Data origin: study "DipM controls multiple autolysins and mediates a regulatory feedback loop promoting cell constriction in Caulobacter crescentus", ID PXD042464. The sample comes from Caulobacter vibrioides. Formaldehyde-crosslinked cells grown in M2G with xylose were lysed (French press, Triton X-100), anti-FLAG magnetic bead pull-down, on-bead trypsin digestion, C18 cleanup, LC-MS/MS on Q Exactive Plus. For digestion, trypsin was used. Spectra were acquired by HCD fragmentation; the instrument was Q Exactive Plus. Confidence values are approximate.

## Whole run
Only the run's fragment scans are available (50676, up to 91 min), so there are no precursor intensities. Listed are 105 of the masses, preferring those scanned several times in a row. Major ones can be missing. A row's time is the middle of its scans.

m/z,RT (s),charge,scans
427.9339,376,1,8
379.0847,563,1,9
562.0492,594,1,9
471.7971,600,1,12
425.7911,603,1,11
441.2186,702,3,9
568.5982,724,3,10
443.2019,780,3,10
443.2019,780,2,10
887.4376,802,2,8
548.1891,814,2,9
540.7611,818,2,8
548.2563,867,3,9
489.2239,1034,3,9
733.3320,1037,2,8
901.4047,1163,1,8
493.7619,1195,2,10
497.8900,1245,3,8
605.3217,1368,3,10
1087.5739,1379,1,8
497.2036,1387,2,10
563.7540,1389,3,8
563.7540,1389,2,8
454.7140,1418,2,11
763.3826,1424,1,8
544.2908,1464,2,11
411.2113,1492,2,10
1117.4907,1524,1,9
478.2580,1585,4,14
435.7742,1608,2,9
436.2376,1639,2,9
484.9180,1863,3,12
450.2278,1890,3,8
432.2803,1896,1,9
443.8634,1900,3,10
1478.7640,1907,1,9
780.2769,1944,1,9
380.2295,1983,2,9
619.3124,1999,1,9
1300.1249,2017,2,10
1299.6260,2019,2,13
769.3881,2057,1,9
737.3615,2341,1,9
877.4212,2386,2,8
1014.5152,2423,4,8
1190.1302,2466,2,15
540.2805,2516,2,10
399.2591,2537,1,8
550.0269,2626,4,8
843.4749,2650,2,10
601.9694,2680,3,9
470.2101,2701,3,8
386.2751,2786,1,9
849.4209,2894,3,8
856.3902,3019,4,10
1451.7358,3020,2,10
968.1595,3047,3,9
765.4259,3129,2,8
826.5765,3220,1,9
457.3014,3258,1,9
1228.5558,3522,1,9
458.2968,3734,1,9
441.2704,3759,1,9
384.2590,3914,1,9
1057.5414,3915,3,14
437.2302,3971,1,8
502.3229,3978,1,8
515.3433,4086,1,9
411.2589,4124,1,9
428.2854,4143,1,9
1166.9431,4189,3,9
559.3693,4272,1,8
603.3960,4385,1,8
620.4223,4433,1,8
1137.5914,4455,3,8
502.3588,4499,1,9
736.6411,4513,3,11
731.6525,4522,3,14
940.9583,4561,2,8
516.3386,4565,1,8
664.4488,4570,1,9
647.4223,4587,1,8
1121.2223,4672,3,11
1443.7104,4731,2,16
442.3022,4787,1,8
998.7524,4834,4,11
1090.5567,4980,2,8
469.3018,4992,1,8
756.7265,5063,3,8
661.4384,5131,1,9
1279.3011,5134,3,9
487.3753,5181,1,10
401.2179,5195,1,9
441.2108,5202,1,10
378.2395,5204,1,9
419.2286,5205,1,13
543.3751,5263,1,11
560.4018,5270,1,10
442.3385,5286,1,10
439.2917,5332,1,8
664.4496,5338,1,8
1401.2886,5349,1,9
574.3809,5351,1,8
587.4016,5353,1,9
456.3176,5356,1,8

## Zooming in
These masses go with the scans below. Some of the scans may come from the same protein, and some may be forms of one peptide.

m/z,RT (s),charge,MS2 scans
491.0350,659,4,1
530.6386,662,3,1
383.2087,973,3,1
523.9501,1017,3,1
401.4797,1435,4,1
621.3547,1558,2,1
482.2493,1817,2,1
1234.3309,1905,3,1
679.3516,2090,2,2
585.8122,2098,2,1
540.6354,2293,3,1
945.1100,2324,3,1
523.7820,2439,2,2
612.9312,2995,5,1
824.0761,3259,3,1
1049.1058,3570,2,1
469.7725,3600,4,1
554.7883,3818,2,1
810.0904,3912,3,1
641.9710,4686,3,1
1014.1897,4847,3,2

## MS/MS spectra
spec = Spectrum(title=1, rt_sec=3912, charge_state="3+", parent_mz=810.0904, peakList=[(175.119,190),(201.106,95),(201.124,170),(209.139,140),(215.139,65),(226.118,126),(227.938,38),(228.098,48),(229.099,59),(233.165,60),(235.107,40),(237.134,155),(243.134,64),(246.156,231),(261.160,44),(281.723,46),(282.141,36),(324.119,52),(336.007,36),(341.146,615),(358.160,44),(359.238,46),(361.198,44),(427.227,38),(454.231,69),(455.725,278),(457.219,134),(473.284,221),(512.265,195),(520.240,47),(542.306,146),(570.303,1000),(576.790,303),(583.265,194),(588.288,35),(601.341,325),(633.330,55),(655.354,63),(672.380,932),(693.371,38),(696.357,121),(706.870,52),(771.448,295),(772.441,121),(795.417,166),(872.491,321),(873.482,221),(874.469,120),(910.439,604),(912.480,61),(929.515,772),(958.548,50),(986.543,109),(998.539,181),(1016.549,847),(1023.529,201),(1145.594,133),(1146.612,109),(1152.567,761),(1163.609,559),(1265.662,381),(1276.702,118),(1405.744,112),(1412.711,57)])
Matched peaks:
175.119,y1
201.124,internal TV
209.139,a2
215.139,internal IE-CO
226.118,internal PQ
233.165,internal LF-CO
235.107,internal FS
237.134,b2
243.134,internal IE
246.156,y2
261.160,internal LF
341.146,internal PQD
358.160,internal DIE
359.238,y3
427.227,internal AQNI
454.231,internal LPQD
455.725,b8++
457.219,b4
473.284,y4
512.265,b9++
542.306,a5
570.303,b5
576.790,b10++
601.341,y5
633.330,b11++
655.354,y6-NH3
672.380,y6
696.357,internal PQDIEL
706.870,b12++
771.448,y7
795.417,b7
872.491,y8
910.439,b8
912.480,y9-NH3
929.515,y9
998.539,y10-H2O
1016.549,y10
1023.529,b9
1145.594,y11-H2O
1152.567,b10
1163.609,y11
1265.662,b11
1276.702,y12
1405.744,y13
1412.711,b12
Proposed sequence: HVGYLPQDIELFSGTVAQNIAR - confident

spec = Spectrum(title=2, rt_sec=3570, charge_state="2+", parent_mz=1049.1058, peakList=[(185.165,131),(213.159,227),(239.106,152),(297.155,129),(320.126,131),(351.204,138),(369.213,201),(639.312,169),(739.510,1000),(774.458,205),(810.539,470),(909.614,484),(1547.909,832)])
Matched peaks:
185.165,a2
213.159,b2
297.155,internal PAQ
369.213,b4-H2O
639.312,internal PAQDQV
739.510,y7
774.458,y15++
810.539,y8
909.614,y9
1547.909,y15
Proposed sequence: LVSSYPAQDQVVAPGVLILK - fairly confident

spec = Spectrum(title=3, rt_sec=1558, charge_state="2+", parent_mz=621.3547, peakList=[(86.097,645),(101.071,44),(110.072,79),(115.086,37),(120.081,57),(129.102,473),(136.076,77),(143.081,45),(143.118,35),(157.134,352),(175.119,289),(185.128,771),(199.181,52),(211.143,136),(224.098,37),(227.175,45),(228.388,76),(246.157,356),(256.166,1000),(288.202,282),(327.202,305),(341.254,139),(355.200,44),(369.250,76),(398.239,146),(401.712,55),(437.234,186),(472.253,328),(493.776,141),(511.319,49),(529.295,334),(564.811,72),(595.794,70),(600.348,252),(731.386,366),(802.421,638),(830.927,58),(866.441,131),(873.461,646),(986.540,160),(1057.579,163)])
Matched peaks:
86.097,imm. L/I
115.086,internal AA-CO
143.081,internal AA
157.134,a2
175.119,y1
185.128,b2
246.157,y2
256.166,b3
327.202,internal AALA
341.254,a4
355.200,internal KPE
369.250,b4
401.712,y7++
437.234,y8++
472.253,y4
493.776,y9++
511.319,b6
529.295,y10++
564.811,y11++
600.348,y5
731.386,y6
802.421,y7
873.461,y8
986.540,y9
1057.579,y10
Proposed sequence: LAALAAMKPEAR - confident

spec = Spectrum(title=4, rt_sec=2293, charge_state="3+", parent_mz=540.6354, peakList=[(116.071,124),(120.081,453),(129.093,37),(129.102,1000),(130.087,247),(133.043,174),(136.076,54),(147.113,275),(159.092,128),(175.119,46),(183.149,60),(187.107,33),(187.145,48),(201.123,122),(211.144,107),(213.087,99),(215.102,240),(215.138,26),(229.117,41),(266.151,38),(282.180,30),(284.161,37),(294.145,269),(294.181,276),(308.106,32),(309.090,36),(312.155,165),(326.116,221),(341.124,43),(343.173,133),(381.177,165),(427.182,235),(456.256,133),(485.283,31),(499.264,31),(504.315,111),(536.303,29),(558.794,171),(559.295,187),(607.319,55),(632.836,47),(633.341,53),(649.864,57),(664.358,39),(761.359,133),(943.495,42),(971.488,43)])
Matched peaks:
120.081,imm. F
129.102,y1-H2O
130.087,y1-NH3
147.113,y1
294.181,y2
343.173,internal ARD
485.283,b5-H2O
504.315,y4
558.794,b11++
559.295,b11++ isotope
607.319,b12++
632.836,y11++
633.341,y11++ isotope
Proposed sequence: GGLKFDGVARDPIFK - fairly confident

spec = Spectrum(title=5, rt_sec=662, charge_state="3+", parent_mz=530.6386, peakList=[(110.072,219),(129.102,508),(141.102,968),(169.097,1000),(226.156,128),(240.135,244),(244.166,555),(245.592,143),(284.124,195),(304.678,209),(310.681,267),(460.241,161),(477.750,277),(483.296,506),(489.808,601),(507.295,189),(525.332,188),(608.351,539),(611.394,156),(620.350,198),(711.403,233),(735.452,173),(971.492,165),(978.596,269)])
Matched peaks:
129.102,y1-H2O
141.102,a2
169.097,b2
226.156,y2-H2O
240.135,b3
244.166,y2
483.296,y5
489.808,y10++
525.332,y11++
611.394,y6
711.403,y15++
978.596,y10
Proposed sequence: APAAETAPAAKKPAAPK - fairly confident

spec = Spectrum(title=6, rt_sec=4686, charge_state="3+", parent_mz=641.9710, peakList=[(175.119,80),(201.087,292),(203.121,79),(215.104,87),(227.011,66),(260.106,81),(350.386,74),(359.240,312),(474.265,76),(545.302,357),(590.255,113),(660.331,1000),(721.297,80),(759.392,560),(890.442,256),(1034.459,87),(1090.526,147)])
Matched peaks:
175.119,y1
201.087,internal AE
260.106,internal MQ
359.240,y3
474.265,y4
545.302,y5
590.255,b5
660.331,y6
721.297,b6
759.392,y7
890.442,y8
1034.459,b9
1090.526,y10
Proposed sequence: TTMQQMIAEMVDADIAR - confident

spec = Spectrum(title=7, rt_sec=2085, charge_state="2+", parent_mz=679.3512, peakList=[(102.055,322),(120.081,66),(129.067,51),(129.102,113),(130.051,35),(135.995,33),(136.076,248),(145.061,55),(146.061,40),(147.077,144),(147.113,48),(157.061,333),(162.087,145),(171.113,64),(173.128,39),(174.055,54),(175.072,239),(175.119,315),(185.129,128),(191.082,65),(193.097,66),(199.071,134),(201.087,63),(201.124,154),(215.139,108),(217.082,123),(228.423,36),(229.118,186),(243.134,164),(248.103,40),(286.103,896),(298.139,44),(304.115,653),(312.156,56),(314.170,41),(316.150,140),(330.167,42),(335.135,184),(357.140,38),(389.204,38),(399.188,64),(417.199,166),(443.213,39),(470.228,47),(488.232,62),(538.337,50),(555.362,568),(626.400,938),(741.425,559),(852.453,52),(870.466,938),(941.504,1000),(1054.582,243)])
Matched peaks:
102.055,imm. E
147.077,a2
157.061,b2-H2O
175.072,b2
175.119,y1
185.129,internal LA
199.071,internal SE-H2O
201.087,internal AE
215.139,internal EL-CO
217.082,internal SE
243.134,internal EL
286.103,b3-H2O
304.115,b3
312.156,internal SEL-H2O
314.170,internal ELA
330.167,internal SEL
389.204,a4
399.188,b4-H2O
417.199,b4
443.213,internal ELAE
470.228,b5-H2O
488.232,b5
538.337,y5-NH3
555.362,y5
626.400,y6
741.425,y7
852.453,y8-H2O
870.466,y8
941.504,y9
1054.582,y10
Proposed sequence: SSELAEDAPALVR - confident

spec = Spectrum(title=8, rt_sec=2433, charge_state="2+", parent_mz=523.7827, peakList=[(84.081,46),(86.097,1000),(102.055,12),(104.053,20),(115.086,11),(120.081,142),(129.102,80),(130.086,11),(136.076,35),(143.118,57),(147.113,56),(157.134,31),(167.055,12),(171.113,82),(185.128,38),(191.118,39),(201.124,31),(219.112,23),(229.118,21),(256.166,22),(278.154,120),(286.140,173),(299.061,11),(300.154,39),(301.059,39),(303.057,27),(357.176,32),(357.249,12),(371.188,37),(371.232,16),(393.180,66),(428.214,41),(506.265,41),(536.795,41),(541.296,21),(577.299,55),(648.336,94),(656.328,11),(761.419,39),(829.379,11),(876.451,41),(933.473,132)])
Matched peaks:
84.081,imm. K-NH3
86.097,imm. L/I
104.053,imm. M
129.102,y1-H2O
130.086,y1-NH3
143.118,a2
147.113,y1
157.134,internal LA-CO
171.113,b2
185.128,internal LA
201.124,internal DL-CO
229.118,internal DL
256.166,internal LAA
278.154,y2
286.140,b3
300.154,internal DLA
357.176,internal GDLA
393.180,y3
506.265,y4
541.296,b6
577.299,y5
648.336,y6
761.419,y7
876.451,y8
933.473,y9
Proposed sequence: IGDLAALDMK - confident

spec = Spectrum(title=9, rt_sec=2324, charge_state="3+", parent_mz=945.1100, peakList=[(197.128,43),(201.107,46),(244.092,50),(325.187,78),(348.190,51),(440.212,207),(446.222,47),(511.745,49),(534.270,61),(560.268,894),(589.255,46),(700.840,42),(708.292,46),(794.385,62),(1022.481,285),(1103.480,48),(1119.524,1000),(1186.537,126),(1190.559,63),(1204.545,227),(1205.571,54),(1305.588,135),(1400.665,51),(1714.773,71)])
Matched peaks:
197.128,internal PV
244.092,internal QD
325.187,internal PVQ
440.212,internal PVQD
511.745,y10++
560.268,y11++
700.840,b14++
794.385,y8
1022.481,y10
1119.524,y11
1186.537,b12-H2O
1190.559,y12
1204.545,b12
1305.588,y13
1400.665,b14
1714.773,b17
Proposed sequence: AMTAAGLKDDETPVQDAPPMTMATGASR - fairly confident

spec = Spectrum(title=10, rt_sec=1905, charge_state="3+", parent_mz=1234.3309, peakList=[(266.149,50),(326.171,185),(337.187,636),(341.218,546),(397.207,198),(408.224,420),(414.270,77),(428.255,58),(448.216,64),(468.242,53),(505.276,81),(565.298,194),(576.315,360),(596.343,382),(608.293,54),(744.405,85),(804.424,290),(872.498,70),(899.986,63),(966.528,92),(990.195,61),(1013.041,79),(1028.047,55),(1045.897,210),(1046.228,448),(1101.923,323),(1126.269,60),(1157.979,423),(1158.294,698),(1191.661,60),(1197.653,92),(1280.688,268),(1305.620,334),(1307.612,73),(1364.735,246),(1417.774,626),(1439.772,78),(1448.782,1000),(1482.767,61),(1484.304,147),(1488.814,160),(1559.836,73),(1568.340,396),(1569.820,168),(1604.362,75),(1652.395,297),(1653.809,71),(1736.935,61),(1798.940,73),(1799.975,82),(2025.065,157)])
Matched peaks:
266.149,internal PAP
326.171,b3
337.187,internal PAPA
341.218,y3
397.207,b4
408.224,internal PAPAA
428.255,y4
505.276,internal PAPAPA
565.298,b6
596.343,y6
804.424,b9
899.986,y19++
1013.041,y21++
1191.661,y12
1280.688,y27++
1364.735,y29++
1417.774,y14
1439.772,y31-H2O++
1448.782,y31++
1484.304,y32++
1488.814,y15
1559.836,y16
1568.340,y34++
1652.395,y36++
1798.940,y19
2025.065,y21
Proposed sequence: VEPAPAPAAPAPAPAPAKAPEPAAAAPEPVKAAEPASPPK isolated at M+1 - fairly confident

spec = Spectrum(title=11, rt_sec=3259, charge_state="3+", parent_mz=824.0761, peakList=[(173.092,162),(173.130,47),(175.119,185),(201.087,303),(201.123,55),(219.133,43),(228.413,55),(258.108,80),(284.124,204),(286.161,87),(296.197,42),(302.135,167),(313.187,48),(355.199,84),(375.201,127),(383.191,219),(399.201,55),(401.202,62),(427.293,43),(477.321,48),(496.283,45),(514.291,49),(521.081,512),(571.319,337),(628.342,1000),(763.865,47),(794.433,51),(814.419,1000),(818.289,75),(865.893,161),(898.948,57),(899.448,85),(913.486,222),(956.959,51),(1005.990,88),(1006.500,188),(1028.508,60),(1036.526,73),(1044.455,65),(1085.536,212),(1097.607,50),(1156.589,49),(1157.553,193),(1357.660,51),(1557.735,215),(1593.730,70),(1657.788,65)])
Matched peaks:
173.092,a2
173.130,internal TV-CO
175.119,y1
201.087,b2
201.123,internal TV
284.124,b3-H2O
286.161,y5++
302.135,b3
375.201,y3
383.191,b4-H2O
399.201,y7-NH3++
401.202,b4
427.293,internal TVLL
477.321,internal LLIH
496.283,b5-H2O
514.291,b5
571.319,y5
628.342,y6
814.419,y7
865.893,y16++
913.486,y8
1028.508,y9
1085.536,y10
1097.607,b10
1156.589,y11
1557.735,b15
1593.730,y15
Proposed sequence: AETVLLIHGYGC[Carbamidomethyl]AGDVWGPVAER - confident

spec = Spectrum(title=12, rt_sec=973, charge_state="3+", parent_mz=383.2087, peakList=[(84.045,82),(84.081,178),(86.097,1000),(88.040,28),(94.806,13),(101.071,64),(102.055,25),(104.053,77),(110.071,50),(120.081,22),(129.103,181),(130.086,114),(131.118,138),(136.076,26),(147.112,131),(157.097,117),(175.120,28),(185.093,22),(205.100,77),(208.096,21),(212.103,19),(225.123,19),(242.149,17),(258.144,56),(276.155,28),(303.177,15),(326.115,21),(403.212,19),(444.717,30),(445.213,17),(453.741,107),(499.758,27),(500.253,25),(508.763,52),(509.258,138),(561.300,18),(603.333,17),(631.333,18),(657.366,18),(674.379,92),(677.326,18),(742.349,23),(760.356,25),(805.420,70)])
Matched peaks:
84.045,imm. E-H2O
84.081,imm. K-NH3
86.097,imm. L/I
101.071,imm. Q
102.055,imm. E
104.053,imm. M
129.103,y1-H2O
130.086,y1-NH3
147.112,y1
225.123,b2-NH3
242.149,b2
258.144,y2-H2O
276.155,y2
403.212,y6++
453.741,y7++
508.763,y8-H2O++
509.258,y8-NH3++
561.300,y4
657.366,y5-NH3
674.379,y5
805.420,y6
Proposed sequence: LQTMLREEK - confident

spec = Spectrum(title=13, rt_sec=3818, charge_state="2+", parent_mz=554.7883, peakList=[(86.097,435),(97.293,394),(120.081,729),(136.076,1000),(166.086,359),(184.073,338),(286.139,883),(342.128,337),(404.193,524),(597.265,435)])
Matched peaks:
86.097,imm. L/I
120.081,imm. F
136.076,imm. Y
166.086,y1
286.139,b3
597.265,y6
Proposed sequence: VADLIPGGGYF - leaning

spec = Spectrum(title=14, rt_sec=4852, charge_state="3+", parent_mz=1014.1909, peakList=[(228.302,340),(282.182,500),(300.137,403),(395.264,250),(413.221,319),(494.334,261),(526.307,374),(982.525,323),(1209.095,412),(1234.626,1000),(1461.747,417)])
Matched peaks:
282.182,internal PAL
300.137,b3
395.264,internal PALL
413.221,b4
494.334,internal PALLV
526.307,b5
982.525,b9
1234.626,y11
1461.747,y13
Proposed sequence: MPALLVLDEPNASLDQVGEVALMEAMKR - tentative

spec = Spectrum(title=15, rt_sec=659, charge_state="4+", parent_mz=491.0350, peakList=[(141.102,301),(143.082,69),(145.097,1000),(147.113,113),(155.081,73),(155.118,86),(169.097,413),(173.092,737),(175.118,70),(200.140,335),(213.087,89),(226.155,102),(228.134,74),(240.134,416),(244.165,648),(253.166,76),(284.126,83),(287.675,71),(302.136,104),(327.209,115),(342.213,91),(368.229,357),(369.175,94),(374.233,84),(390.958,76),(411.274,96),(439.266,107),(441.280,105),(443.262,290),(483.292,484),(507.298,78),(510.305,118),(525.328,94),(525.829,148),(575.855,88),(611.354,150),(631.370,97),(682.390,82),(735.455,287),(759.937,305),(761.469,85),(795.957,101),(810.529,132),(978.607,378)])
Relative to scan 5, the neutral mass is about 371.22 Da heavier. Shared peaks include scan 5's y2, y5, y10 and y11++. Shifted by that mass: that scan's b3 to 611.354 (b7 here).
Matched peaks:
141.102,internal AP-CO
143.082,internal AA
145.097,a2
147.113,y1
155.081,b2-H2O
169.097,internal AP
173.092,b2
200.140,internal AK
226.155,y2-H2O
240.134,internal APA
244.165,y2
284.126,internal AET-H2O
302.136,internal AET
342.213,internal AAKA
368.229,y4-H2O
369.175,internal PAAE
441.280,y9++
443.262,b5
483.292,y5
525.328,y11++
575.855,y12++
611.354,b7
631.370,y13-H2O++
682.390,b8
759.937,y16++
810.529,y8
978.607,y10
Proposed sequence: TAAKAPAAETAPAAKKPAAPK - confident

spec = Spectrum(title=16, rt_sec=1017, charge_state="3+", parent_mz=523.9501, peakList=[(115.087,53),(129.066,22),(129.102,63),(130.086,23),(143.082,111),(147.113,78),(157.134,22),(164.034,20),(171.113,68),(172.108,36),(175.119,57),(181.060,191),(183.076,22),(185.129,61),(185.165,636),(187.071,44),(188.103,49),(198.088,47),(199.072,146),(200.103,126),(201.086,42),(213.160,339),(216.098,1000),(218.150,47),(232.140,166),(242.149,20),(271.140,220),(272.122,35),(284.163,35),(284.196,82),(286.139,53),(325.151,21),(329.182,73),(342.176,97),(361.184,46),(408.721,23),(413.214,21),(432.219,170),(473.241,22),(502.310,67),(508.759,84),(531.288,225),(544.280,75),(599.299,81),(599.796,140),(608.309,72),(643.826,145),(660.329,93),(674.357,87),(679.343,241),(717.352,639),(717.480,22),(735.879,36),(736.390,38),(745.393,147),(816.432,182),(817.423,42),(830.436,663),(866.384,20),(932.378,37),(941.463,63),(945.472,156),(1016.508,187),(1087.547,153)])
Matched peaks:
129.102,y1-H2O
130.086,y1-NH3
147.113,y1
185.165,a2
200.103,internal AAG
213.160,b2
218.150,y2
271.140,internal AAQ
272.122,internal AAE
284.196,b3
329.182,y4-NH3
342.176,internal AAQA
408.721,y9++
473.241,y10++
502.310,y5
508.759,y11++
544.280,y12++
599.299,y13-H2O++
599.796,y13-NH3++
608.309,y13++
643.826,y14++
674.357,y7
679.343,y15++
735.879,y16++
745.393,y8
816.432,y9
945.472,y10
1016.508,y11
1087.547,y12
Proposed sequence: VLAAQAAEAAGDRGAAK - confident
Likely interfering peptide: SQLGEVAEGR/2 at m/z 523.27, with y1 175.119, b2 216.098, y2 232.140, y3 361.184, y4 432.219, y5 531.288, y6 660.329, y7 717.352, y8 830.436

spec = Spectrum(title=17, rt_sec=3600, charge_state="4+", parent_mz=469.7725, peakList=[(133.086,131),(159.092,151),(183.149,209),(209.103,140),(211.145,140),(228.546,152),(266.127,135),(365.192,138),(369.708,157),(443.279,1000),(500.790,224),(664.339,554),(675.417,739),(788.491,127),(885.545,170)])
Matched peaks:
183.149,internal PL-CO
209.103,b2
211.145,internal PL
266.127,b3
365.192,b4
443.279,y8++
500.790,y9++
664.339,b7
675.417,y6
788.491,y7
885.545,y8
Proposed sequence: AHGVIDAIVDPLTSALKR - fairly confident

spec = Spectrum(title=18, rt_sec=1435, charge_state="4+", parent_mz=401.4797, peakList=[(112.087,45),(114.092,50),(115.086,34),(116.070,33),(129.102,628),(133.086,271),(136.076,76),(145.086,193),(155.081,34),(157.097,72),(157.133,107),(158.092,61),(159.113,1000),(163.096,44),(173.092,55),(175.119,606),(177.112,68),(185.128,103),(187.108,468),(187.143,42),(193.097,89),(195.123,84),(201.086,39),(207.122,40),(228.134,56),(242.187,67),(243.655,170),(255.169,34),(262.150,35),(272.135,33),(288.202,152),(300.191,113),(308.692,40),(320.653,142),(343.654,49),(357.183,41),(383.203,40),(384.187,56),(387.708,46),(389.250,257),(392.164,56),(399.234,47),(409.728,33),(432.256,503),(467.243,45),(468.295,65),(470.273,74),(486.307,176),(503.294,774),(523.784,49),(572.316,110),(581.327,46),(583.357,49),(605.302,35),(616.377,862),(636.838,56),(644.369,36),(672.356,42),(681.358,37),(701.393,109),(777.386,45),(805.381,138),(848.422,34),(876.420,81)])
Matched peaks:
112.087,imm. R-NH3
136.076,imm. Y
158.092,y1-NH3
175.119,y1
242.187,b2
243.655,y4++
288.202,y2
389.250,y3
409.728,b7++
468.295,y4-H2O
486.307,y4
523.784,b9++
572.316,y10-H2O++
581.327,y10++
636.838,y11-H2O++
672.356,y12-H2O++
681.358,y12++
Proposed sequence: LKAEGYRVEAPTIR - confident
Likely interfering peptide: SVIAGLSR/2 at m/z 401.74, with b2 187.108, y2 262.150, b3 300.191, y4 432.256, y5 503.294, y6 616.377

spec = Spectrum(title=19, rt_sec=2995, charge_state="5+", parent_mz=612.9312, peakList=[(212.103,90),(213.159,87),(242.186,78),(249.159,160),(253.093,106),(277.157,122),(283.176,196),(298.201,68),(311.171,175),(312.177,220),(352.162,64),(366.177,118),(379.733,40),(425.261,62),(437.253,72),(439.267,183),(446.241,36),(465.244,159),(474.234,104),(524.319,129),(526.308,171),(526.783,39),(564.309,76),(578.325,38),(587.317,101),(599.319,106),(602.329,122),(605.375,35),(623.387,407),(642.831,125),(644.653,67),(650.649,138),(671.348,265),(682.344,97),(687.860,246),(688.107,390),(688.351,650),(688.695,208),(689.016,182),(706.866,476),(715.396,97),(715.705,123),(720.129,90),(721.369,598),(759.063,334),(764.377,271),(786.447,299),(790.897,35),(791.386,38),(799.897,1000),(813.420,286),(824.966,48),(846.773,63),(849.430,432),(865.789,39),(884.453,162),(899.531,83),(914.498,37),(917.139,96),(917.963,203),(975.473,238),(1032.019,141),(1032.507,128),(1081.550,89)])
Matched peaks:
212.103,internal PGG
213.159,internal LV
242.186,internal LK
249.159,internal YL-CO
253.093,internal DH
277.157,internal YL
283.176,internal KPG
311.171,internal PGGV
312.177,y2
352.162,internal DHV
366.177,internal LDH
425.261,y3
465.244,internal VLDH
474.234,internal PGGVY
524.319,b6
526.308,y4
587.317,internal PGGVYL
599.319,y10++
605.375,b7-H2O
623.387,b7
642.831,y11++
650.649,y18+++
671.348,y12++
688.351,y19+++
706.866,y13++
721.369,y20+++
759.063,y21+++
764.377,y14++
786.447,b8
790.897,y15-H2O++
791.386,y15-NH3++
799.897,y15++
813.420,y22+++
849.430,y16++
884.453,y25+++
899.531,b9
917.963,y17++
975.473,y18++
1032.019,y19++
1081.550,y20++
Proposed sequence: ALKPGGVYLVLDHVADAGSGLRDTETLHR - confident

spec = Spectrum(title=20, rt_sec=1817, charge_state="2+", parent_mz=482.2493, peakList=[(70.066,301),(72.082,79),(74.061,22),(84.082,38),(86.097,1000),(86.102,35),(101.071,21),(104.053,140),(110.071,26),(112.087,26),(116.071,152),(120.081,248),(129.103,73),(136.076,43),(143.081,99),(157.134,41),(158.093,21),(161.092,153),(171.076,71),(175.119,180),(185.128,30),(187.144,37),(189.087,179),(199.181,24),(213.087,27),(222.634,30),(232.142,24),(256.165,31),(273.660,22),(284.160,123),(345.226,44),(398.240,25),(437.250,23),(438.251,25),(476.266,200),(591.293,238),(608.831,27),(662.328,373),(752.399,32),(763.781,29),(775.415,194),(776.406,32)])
Matched peaks:
72.082,imm. V
74.061,imm. T
86.097,imm. L/I
104.053,imm. M
112.087,imm. R-NH3
157.134,internal LA-CO
158.093,y1-NH3
161.092,a2
171.076,b2-H2O
175.119,y1
185.128,internal LA
189.087,b2
284.160,b3-H2O
345.226,y3
476.266,y4
591.293,y5
662.328,y6
775.415,y7
Proposed sequence: STLADMVAR - confident

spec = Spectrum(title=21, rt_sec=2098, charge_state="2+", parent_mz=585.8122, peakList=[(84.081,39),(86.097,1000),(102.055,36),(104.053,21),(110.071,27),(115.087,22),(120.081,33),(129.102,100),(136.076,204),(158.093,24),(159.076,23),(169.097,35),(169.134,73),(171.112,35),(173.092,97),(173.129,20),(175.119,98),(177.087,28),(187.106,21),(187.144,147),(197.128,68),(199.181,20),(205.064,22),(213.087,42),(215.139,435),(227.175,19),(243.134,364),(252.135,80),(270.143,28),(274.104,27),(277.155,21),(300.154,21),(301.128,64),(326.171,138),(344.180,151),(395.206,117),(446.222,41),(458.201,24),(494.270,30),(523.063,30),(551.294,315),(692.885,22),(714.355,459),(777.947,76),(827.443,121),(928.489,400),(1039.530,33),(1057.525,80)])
Matched peaks:
86.097,imm. L/I
102.055,imm. E
136.076,imm. Y
158.093,y1-NH3
175.119,y1
215.139,a2
243.134,b2
277.155,internal LY
326.171,b3-H2O
344.180,b3
395.206,y3
494.270,y4
551.294,y5
714.355,y6
827.443,y7
928.489,y8
1039.530,y9-H2O
1057.525,y9
Proposed sequence: IETLYGVGYR - confident

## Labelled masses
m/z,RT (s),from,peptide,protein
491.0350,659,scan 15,TAAKAPAAETAPAAKKPAAPK,fzeB
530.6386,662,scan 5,APAAETAPAAKKPAAPK,fzeB
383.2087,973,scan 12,LQTMLREEK,rsaD
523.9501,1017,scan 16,VLAAQAAEAAGDRGAAK,HemY domain membrane protein (A0A0H3C3P8)
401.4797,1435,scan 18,LKAEGYRVEAPTIR,fzeB
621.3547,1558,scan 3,LAALAAMKPEAR,HemY domain membrane protein (A0A0H3C3P8)
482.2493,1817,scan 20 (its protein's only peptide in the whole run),STLADMVAR,MarR-family transcriptional regulator (A0A0H3CD78) (rests on one peptide)
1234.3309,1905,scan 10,VEPAPAPAAPAPAPAPAKAPEPAAAAPEPVKAAEPASPPK isolated at M+1,fzeB
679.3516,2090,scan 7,SSELAEDAPALVR,HemY domain membrane protein (A0A0H3C3P8)
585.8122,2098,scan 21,IETLYGVGYR,chvI
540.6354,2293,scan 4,GGLKFDGVARDPIFK,rsaD
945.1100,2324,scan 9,AMTAAGLKDDETPVQDAPPMTMATGASR,SbsA Ig-like domain-containing protein (A0A0H3C5H9)
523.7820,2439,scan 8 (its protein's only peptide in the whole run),IGDLAALDMK,Uncharacterized protein (A0A0H3C4R2) (rests on one peptide)
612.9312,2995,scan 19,ALKPGGVYLVLDHVADAGSGLRDTETLHR,Methyltransferase (A0A0H3C813)
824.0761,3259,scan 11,AETVLLIHGYGC[Carbamidomethyl]AGDVWGPVAER,fzeB
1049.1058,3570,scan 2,LVSSYPAQDQVVAPGVLILK,SbsA Ig-like domain-containing protein (A0A0H3C5H9)
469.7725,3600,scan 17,AHGVIDAIVDPLTSALKR,argJ
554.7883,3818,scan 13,VADLIPGGGYF (uncertain),"Methyltransferase (A0A0H3C813), if the peptide is right"
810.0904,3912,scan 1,HVGYLPQDIELFSGTVAQNIAR,rsaD
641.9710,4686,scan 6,TTMQQMIAEMVDADIAR,gmd
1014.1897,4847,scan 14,MPALLVLDEPNASLDQVGEVALMEAMKR (uncertain),"rsaD, if the peptide is right"

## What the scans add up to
- Scans 1, 4 and 12: 3 peptides of Type I protein secretion ATP-binding protein RsaD (rsaD, A0A0H3C5F7). These scans cover residues 88-102, 307-315 and 406-427 of its 578 residues. Scan 14 may belong here too.
- Scans 2 and 9: 2 peptides of SbsA Ig-like domain-containing protein (CCNA_01080, A0A0H3C5H9). These scans cover residues 50-69 and 160-187 of its 187 residues.
- Scans 3, 7 and 16: 3 peptides of HemY domain membrane protein (CCNA_00073, A0A0H3C3P8). These scans cover residues 110-139 and 321-332 of its 511 residues.
- Scans 5, 10, 11, 15 and 18: 5 peptides of Esterase lipase family protein FzeB (fzeB, A0A0H3CDE1). These scans cover residues 2-38, 265-304 and 375-395 of its 438 residues.